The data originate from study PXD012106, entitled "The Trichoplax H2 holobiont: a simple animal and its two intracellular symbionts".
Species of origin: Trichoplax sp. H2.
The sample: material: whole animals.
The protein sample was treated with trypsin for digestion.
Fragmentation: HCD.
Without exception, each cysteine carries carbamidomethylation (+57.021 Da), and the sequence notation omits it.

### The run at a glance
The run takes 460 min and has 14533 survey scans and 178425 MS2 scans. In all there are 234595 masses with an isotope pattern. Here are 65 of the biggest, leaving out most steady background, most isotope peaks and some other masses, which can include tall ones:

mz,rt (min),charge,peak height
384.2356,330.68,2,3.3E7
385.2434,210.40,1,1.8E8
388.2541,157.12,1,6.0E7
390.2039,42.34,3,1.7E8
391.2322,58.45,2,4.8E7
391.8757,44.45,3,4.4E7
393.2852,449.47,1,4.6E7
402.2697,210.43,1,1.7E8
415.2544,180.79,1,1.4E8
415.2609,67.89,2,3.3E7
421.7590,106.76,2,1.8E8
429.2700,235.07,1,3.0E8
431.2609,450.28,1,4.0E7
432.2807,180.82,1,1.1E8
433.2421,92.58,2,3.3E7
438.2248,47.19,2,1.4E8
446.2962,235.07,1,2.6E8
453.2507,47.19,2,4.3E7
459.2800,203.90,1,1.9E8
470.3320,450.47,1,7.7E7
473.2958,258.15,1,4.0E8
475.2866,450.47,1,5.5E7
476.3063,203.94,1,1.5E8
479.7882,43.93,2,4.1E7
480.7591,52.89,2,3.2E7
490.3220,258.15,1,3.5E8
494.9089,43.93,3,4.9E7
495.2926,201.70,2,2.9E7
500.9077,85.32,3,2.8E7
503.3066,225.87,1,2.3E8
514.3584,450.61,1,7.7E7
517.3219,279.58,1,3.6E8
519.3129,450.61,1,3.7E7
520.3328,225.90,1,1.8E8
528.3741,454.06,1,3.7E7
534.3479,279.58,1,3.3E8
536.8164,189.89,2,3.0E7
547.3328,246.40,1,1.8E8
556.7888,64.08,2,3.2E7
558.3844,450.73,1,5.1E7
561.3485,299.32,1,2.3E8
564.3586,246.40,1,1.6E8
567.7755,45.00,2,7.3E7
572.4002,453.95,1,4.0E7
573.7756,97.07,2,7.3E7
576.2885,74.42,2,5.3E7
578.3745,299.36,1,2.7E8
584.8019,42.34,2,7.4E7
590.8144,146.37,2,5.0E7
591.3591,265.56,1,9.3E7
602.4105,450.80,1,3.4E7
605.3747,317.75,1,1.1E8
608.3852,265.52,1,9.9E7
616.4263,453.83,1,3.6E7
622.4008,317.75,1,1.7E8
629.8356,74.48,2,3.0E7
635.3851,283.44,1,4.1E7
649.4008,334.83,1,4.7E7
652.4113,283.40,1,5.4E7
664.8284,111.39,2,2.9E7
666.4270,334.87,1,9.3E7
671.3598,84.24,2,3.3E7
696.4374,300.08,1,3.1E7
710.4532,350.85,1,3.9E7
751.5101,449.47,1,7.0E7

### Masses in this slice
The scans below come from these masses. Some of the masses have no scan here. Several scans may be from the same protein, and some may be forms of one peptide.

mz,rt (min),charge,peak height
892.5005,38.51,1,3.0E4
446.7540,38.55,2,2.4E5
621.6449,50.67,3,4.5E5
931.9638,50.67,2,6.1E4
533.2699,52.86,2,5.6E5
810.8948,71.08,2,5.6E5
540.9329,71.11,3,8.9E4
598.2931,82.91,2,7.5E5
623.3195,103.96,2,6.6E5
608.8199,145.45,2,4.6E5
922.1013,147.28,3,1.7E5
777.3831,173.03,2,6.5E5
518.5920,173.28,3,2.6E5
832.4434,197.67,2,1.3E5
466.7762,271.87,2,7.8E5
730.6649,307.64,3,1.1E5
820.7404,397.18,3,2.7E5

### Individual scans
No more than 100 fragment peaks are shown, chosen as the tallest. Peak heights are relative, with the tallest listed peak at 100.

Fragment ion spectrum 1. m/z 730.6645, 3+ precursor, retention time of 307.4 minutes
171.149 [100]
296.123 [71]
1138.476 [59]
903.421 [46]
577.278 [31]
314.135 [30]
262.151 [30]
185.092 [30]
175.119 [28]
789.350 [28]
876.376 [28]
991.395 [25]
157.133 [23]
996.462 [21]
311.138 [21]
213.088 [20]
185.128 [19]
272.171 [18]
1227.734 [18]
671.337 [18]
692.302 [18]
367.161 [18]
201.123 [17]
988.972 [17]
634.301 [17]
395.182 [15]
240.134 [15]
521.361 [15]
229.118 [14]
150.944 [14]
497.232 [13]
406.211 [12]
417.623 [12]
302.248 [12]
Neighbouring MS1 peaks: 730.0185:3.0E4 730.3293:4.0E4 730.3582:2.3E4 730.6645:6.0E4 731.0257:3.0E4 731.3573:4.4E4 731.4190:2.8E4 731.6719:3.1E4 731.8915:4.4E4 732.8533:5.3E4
Best hit: not identified

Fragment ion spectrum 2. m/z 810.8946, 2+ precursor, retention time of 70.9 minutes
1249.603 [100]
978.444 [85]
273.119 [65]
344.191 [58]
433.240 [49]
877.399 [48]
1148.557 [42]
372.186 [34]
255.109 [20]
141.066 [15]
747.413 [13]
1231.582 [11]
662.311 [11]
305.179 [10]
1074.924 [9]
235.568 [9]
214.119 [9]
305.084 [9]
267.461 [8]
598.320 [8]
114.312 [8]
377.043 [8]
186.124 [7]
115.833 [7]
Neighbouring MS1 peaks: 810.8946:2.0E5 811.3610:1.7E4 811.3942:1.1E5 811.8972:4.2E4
Best hit: GTNVTGITSQNDGASAK (firm, 99%)
From: SCP domain-containing protein (TRIADDRAFT_51643, B3RKD7, Trichoplax adhaerens)
Identified fragments: 1249.603 y13, 978.444 y10, 273.119 b3, 344.191 a4, 433.240 y5, 877.399 y9, 1148.557 y12, 372.186 b4, 255.109 b3-18, 141.066 b2-18, 1231.582 y13-18, 662.311 y7, 305.179 y3, 214.119 NV internal, 186.124 NV-28 internal

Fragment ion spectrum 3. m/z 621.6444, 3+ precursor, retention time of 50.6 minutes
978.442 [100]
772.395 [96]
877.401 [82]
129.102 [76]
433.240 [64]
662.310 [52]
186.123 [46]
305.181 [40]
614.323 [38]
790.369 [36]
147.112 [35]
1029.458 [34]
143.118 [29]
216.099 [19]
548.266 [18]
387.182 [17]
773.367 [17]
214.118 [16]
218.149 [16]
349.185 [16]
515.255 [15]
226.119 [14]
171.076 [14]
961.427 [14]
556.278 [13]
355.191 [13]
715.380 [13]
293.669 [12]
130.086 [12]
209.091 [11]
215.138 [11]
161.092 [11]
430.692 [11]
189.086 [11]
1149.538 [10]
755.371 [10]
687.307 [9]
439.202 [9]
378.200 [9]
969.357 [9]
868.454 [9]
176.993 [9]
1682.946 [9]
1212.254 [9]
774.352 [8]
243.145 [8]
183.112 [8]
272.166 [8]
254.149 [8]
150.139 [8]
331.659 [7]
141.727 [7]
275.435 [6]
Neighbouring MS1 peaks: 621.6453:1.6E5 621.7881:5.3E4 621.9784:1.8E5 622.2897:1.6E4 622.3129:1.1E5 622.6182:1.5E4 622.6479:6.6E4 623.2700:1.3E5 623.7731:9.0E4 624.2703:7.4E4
Relative to scan 2, the neutral mass is about 242.14 Da heavier. Recurring here: that scan's y3, y5, y7, y9 and y10. Moved by the same mass: that scan's b3 to 515.255 (b5 here), b4 to 614.323 (b6 here).
Best hit: NKGTNVTGITSQNDGASAK (firm, 99%)
From: SCP domain-containing protein (TRIADDRAFT_51643, B3RKD7, Trichoplax adhaerens)
Identified fragments: 978.442 y10, 772.395 b8, 877.401 y9, 129.102 y1-18, 433.240 y5, 662.310 y7, 186.123 KG internal, 305.181 y3, 614.323 b6, 790.369 y8, 147.112 y1, 216.099 TN internal, 548.266 y6, 214.118 NV internal, 218.149 y2, 349.185 b7-18^2, 515.255 b5, 226.119 b2-17, 171.076 TS-18 internal, 961.427 y10-17, 715.380 b7, 130.086 y1-17, 215.138 IT internal, 161.092 TS-28 internal, 430.692 y9-17^2, 189.086 TS internal, 755.371 b8-17, 439.202 y9^2, 868.454 b9-17, 243.145 b2, 331.659 y7^2

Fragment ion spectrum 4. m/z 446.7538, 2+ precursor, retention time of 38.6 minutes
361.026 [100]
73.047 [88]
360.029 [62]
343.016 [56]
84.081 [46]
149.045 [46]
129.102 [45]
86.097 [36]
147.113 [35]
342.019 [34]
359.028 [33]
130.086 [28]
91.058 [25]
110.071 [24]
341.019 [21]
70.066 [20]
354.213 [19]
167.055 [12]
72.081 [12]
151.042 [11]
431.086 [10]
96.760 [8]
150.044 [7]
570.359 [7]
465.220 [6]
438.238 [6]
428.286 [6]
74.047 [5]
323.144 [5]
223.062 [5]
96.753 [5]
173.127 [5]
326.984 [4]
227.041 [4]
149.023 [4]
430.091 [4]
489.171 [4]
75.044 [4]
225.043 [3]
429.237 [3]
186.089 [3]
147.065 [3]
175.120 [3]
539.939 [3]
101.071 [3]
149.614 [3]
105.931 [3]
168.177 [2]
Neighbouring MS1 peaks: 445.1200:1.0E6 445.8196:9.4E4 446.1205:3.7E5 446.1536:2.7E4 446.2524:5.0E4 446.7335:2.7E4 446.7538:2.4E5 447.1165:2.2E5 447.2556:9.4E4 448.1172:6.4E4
Best hit: ANHAAPALK (good, 95%)
From: SCP domain-containing protein (TRIADDRAFT_51643, B3RKD7, Trichoplax adhaerens)
Identified fragments: 84.081 imm(K-17), 129.102 y1-18, 86.097 imm(L/I), 147.113 y1, 130.086 y1-17, 110.071 imm(H), 70.066 imm(P), 354.213 y7^2, 570.359 y6, 465.220 b5, 438.238 precursor-17^2, 428.286 y4, 323.144 b3, 186.089 b2

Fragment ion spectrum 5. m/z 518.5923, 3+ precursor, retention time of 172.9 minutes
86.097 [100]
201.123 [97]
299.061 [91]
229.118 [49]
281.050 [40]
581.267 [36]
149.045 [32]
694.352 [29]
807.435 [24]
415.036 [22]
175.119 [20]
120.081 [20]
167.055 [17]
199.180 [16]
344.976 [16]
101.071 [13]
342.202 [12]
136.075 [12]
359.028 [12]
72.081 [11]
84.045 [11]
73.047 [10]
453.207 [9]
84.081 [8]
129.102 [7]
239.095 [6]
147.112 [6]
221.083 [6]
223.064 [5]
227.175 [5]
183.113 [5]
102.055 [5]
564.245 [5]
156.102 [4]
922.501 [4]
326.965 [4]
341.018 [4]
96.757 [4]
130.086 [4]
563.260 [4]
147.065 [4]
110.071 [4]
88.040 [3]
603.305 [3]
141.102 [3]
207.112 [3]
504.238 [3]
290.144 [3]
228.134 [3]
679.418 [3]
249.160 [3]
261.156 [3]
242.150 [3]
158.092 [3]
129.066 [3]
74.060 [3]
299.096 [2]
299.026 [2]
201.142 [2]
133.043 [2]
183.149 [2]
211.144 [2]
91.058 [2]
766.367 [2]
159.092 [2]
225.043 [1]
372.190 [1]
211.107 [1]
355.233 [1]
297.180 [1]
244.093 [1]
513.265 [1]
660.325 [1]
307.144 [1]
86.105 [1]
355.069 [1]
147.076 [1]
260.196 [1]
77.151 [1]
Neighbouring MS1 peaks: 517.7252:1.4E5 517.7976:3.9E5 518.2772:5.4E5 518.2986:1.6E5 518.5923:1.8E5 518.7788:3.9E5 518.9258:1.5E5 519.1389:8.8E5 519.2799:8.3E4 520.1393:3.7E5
Best hit: SSQPLFQYVNENK (firm, 99%)
From: Uridylate-specific endoribonuclease (TRIADDRAFT_37961, B3S1B2, Trichoplax adhaerens)
Identified fragments: 86.097 imm(L/I), 120.081 imm(F), 101.071 imm(Q), 136.075 imm(Y), 72.081 imm(V), 84.045 imm(E-18), 84.081 imm(K-17), 129.102 y1-18, 147.112 y1, 102.055 imm(E), 130.086 y1-17, 603.305 y5, 504.238 y4, 261.156 y2, 74.060 y1^2, 766.367 y6, 372.190 y3-18, 513.265 b5, 660.325 b6, 147.076 a2
Probably mixed in: DILIQYDR [z=2] - 175.119 y1, 229.118 b2, 290.144 y2, 342.202 b3, 453.207 y3, 581.267 y4, 694.352 y5, 807.435 y6

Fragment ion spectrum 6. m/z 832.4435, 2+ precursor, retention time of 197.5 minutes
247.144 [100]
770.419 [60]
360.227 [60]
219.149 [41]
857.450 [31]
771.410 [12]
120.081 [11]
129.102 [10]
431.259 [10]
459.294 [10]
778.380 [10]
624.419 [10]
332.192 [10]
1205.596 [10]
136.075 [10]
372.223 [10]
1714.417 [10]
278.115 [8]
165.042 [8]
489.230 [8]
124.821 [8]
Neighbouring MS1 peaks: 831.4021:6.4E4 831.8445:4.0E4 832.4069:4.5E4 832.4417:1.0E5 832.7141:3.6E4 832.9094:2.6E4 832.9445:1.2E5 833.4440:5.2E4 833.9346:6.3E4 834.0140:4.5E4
Best hit: VFIVANYSPAGNVQGK (good, 90%)
From: SCP domain-containing protein (TRIADDRAFT_51643, B3RKD7, Trichoplax adhaerens)
Identified fragments: 247.144 b2, 770.419 y8, 360.227 b3, 219.149 a2, 857.450 y9, 120.081 imm(F), 129.102 y1-18, 431.259 y4, 459.294 b4, 332.192 y3, 1205.596 y12, 136.075 imm(Y), 278.115 NY internal

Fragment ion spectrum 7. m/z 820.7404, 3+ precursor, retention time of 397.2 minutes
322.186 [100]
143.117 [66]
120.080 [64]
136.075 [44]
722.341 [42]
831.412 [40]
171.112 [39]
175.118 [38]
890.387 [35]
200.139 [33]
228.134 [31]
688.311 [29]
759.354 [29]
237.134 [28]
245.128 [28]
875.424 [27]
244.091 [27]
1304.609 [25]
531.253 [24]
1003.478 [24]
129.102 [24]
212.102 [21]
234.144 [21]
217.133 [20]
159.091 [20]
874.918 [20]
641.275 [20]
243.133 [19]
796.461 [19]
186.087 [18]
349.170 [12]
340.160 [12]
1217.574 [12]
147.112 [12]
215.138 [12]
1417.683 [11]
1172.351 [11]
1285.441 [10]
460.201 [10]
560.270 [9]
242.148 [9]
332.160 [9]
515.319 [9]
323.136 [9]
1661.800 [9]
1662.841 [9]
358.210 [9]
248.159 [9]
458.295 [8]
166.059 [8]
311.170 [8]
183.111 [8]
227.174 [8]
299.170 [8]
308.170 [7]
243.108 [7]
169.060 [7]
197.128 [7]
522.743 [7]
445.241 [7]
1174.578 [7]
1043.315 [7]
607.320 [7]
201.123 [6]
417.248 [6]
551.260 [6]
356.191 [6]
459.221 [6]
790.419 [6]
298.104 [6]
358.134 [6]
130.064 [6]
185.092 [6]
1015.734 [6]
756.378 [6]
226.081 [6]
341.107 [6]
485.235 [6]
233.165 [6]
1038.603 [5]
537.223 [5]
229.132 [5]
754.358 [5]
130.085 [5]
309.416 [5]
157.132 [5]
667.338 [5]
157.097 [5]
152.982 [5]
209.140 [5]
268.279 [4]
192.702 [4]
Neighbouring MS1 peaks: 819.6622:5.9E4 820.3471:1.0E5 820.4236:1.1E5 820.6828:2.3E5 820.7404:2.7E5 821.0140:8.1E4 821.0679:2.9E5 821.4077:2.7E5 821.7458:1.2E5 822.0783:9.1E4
Best hit: GIANENLSPFLSDVLMAHNDFR (firm, 99%)
From: SCP domain-containing protein (TRIADDRAFT_51643, B3RKD7, Trichoplax adhaerens)
Identified fragments: 322.186 y2, 143.117 a2, 120.080 imm(F), 831.412 y14^2, 171.112 b2, 175.118 y1, 890.387 y7, 688.311 y5, 759.354 y6, 875.424 y15^2 iso1, 1304.609 y11, 1003.478 y8, 874.918 y15^2, 1217.574 y10, 1417.683 y12, 560.270 PFLSD internal, 242.148 b3, 332.160 SPF internal, 1661.800 y14, 358.210 PFL internal, 299.170 IAN internal, 445.241 LSPF internal, 551.260 y4, 356.191 b4, 358.134 NEN internal, 485.235 b5

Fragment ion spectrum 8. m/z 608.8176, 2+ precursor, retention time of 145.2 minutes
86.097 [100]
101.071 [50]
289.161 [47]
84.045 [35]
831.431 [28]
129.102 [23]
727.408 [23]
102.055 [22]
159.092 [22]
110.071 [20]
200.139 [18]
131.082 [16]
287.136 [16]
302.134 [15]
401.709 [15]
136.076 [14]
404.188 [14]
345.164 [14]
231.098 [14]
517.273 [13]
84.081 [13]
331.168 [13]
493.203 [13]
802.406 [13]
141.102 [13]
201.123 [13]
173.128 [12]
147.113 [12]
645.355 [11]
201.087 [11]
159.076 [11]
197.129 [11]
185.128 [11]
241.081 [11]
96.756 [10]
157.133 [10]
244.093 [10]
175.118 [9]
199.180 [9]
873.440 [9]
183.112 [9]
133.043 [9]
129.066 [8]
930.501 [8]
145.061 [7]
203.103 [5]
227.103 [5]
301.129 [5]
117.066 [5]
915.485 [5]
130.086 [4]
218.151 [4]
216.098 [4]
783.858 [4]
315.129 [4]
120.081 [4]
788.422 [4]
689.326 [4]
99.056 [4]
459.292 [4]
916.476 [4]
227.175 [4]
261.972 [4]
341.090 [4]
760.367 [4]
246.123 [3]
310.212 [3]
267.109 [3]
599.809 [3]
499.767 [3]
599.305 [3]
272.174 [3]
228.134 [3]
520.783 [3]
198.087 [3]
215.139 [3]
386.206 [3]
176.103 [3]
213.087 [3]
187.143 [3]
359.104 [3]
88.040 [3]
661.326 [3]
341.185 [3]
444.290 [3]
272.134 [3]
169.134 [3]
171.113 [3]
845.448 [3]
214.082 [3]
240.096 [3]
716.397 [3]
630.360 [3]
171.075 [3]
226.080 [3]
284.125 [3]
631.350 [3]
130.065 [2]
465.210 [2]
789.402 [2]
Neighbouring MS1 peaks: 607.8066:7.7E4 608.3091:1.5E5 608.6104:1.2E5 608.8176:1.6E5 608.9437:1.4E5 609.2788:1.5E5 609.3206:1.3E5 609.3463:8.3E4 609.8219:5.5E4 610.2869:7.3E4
Best hit: SAQVWADQLAK (firm, 99%)
From: SCP domain-containing protein (TRIADDRAFT_51643, B3RKD7, Trichoplax adhaerens)
Identified fragments: 86.097 imm(L/I), 101.071 imm(Q), 84.045 imm(Q-17), 831.431 y7, 129.102 y1-18, 159.092 imm(W), 200.139 y2-18, 131.082 a2, 287.136 b3, 84.081 imm(K-17), 201.123 y2-17, 147.113 y1, 645.355 y6, 159.076 b2, 930.501 y8, 130.086 y1-17, 218.151 y2, 315.129 ADQ internal, 459.292 y4, 599.809 precursor-18^2, 520.783 y9-18^2, 386.206 b4, 88.040 imm(D)

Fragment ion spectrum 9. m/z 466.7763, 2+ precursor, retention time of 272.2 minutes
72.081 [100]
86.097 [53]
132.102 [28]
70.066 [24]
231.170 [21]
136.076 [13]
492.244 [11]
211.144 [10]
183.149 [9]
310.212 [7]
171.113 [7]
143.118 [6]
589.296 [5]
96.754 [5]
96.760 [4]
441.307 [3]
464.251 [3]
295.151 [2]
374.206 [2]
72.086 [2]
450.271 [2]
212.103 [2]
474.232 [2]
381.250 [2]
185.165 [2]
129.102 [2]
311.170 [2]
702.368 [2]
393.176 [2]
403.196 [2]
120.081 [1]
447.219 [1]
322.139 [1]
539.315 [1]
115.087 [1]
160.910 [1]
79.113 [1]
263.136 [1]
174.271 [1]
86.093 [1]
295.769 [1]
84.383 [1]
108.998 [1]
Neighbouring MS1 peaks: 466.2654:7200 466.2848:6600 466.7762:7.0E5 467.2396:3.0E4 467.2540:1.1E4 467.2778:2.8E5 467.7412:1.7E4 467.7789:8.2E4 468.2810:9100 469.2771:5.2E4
Best hit: VASAYPIVL (firm, 99%)
From: Uridylate-specific endoribonuclease (TRIADDRAFT_37961, B3S1B2, Trichoplax adhaerens)
Identified fragments: 72.081 imm(V), 86.097 imm(L/I), 132.102 y1, 70.066 imm(P), 231.170 y2, 136.076 imm(Y), 492.244 b5, 211.144 PI internal, 183.149 PI-28 internal, 310.212 PIV internal, 171.113 b2, 143.118 a2, 589.296 b6, 441.307 y4, 464.251 a5, 374.206 YPI internal, 474.232 b5-18, 311.170 b4-18, 393.176 ASAY internal, 322.139 SAY internal

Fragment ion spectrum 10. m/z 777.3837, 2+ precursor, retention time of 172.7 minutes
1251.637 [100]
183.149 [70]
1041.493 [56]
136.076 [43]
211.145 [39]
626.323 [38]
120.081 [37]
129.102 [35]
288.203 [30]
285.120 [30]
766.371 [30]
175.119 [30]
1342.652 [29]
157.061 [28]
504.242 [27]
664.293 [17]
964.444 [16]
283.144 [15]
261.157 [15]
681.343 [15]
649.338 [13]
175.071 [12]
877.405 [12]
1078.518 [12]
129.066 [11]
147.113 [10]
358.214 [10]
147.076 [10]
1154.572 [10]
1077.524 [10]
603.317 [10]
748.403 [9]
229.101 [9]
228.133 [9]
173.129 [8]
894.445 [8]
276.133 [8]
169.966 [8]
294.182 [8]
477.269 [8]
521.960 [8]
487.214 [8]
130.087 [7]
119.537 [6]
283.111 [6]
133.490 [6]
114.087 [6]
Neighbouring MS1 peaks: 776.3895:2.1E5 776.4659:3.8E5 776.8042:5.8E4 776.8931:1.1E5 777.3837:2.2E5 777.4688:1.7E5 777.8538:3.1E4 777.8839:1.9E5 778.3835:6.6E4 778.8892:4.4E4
Same neutral mass as scan 5, at another charge and at about the same time. The peaks in common include that scan's y1, y2, y4, y5 and y6.
Best hit: SSQPLFQYVNENK (firm, 99%)
From: Uridylate-specific endoribonuclease (TRIADDRAFT_37961, B3S1B2, Trichoplax adhaerens)
Identified fragments: 1251.637 y10, 183.149 PL-28 internal, 1041.493 y8, 136.076 imm(Y), 211.145 PL internal, 626.323 y10^2, 120.081 imm(F), 129.102 y1-18, 285.120 b3-18, 766.371 y6, 157.061 b2-18, 504.242 y4, 261.157 y2, 681.343 y11-18^2, 649.338 PLFQY internal, 175.071 b2, 877.405 y7-17, 147.113 y1, 358.214 PLF internal, 147.076 a2, 1154.572 y9, 603.317 y5, 748.403 PLFQYV internal, 894.445 y7, 276.133 FQ internal, 487.214 y4-17, 130.087 y1-17

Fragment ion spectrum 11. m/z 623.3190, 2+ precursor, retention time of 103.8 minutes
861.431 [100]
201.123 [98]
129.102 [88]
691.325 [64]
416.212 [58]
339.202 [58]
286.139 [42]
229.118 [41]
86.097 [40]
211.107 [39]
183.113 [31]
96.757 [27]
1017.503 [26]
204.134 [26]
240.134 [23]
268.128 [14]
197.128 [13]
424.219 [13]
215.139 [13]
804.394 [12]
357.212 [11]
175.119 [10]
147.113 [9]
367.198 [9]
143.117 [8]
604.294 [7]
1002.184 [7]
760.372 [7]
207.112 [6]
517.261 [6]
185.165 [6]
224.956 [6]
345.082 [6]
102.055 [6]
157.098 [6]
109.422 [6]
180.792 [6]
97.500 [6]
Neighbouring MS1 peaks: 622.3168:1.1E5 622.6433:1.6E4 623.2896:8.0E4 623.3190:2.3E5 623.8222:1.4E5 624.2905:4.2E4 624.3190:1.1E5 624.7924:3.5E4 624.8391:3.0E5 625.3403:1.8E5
Best hit: EVGVGISSTPDGK (firm, 99%)
From: SCP domain-containing protein (TRIADDRAFT_51643, B3RKD7, Trichoplax adhaerens)
Identified fragments: 861.431 y9, 201.123 a2, 129.102 y1-18, 691.325 y7, 416.212 y4, 286.139 b3, 229.118 b2, 86.097 imm(L/I), 211.107 b2-18, 204.134 y2, 268.128 b3-18, 424.219 b5-18, 357.212 VGIS internal, 147.113 y1, 367.198 b4-18, 604.294 y6, 517.261 y5, 102.055 a1, 157.098 VG internal

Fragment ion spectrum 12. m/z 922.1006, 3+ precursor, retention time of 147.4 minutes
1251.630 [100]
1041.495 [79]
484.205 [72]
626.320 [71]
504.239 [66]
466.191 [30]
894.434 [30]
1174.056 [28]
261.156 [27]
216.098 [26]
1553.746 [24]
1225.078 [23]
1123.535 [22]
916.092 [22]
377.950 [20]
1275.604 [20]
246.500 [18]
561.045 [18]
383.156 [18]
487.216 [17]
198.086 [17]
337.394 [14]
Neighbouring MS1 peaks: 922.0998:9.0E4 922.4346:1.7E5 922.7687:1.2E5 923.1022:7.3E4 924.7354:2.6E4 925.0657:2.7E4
Against scan 10, the neutral mass is about 1210.53 Da heavier. Recurring here: scan 10's y2, y4, y7, y8, y10 and y10^2.
Best hit: QSTTTSSSTSDKSSQPLFQYVNENK (good, 90%)
From: Uridylate-specific endoribonuclease (TRIADDRAFT_37961, B3S1B2, Trichoplax adhaerens)
Identified fragments: 1251.630 y10, 1041.495 y8, 626.320 y10^2, 504.239 y4, 894.434 y7, 1174.056 y21^2, 261.156 y2, 216.098 b2, 1553.746 y13, 1123.535 y20^2, 916.092 precursor-18^3, 487.216 y4-17, 198.086 b2-18

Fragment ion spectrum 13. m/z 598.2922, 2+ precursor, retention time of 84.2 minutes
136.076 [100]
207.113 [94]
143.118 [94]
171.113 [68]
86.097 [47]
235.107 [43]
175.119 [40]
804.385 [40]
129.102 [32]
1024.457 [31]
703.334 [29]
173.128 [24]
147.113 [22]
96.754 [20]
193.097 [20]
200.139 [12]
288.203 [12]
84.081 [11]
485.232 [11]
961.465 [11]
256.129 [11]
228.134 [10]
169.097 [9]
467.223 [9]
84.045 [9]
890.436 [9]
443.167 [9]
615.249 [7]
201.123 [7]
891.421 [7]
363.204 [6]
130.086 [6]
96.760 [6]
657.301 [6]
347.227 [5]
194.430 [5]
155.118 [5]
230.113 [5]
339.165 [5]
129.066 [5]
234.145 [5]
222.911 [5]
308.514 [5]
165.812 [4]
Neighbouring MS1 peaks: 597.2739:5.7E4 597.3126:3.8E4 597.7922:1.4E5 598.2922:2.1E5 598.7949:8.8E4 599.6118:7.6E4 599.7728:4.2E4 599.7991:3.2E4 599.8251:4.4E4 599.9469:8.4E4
Best hit: AYAGSDFHISK (firm, 98%)
From: Uridylate-specific endoribonuclease (TRIADDRAFT_37961, B3S1B2, Trichoplax adhaerens)
Identified fragments: 136.076 imm(Y), 207.113 a2, 86.097 imm(L/I), 235.107 b2, 129.102 y1-18, 147.113 y1, 84.081 imm(K-17), 961.465 y9, 890.436 y8, 130.086 y1-17, 347.227 y3, 234.145 y2

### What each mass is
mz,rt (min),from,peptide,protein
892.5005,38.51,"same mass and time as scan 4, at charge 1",ANHAAPALK,SCP domain-containing protein (B3RKD7)
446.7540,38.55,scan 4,ANHAAPALK,SCP domain-containing protein (B3RKD7)
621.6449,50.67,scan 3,NKGTNVTGITSQNDGASAK,SCP domain-containing protein (B3RKD7)
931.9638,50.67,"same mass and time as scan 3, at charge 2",NKGTNVTGITSQNDGASAK,SCP domain-containing protein (B3RKD7)
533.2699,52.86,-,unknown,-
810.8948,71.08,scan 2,GTNVTGITSQNDGASAK,SCP domain-containing protein (B3RKD7)
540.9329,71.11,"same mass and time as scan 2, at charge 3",GTNVTGITSQNDGASAK,SCP domain-containing protein (B3RKD7)
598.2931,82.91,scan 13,AYAGSDFHISK,Uridylate-specific endoribonuclease (B3S1B2)
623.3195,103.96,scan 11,EVGVGISSTPDGK,SCP domain-containing protein (B3RKD7)
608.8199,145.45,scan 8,SAQVWADQLAK,SCP domain-containing protein (B3RKD7)
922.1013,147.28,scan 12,QSTTTSSSTSDKSSQPLFQYVNENK,Uridylate-specific endoribonuclease (B3S1B2)
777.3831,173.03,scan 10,SSQPLFQYVNENK,Uridylate-specific endoribonuclease (B3S1B2)
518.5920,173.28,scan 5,SSQPLFQYVNENK,Uridylate-specific endoribonuclease (B3S1B2)
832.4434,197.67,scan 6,VFIVANYSPAGNVQGK,SCP domain-containing protein (B3RKD7)
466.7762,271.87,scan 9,VASAYPIVL,Uridylate-specific endoribonuclease (B3S1B2)
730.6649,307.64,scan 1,unknown,-
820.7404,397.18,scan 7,GIANENLSPFLSDVLMAHNDFR,SCP domain-containing protein (B3RKD7)

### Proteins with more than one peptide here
- Scans 2, 3, 4, 6, 7, 8 and 11: 7 peptides of SCP domain-containing protein (TRIADDRAFT_51643, B3RKD7, Trichoplax adhaerens). These scans cover residues 32-40, 48-58, 125-137, 336-351, 373-391 and 405-426 of its 771 residues.
- Scans 5, 9, 10, 12 and 13: 4 peptides of Uridylate-specific endoribonuclease (TRIADDRAFT_37961, B3S1B2, Trichoplax adhaerens). These scans cover residues 40-75 and 278-286 of its 286 residues.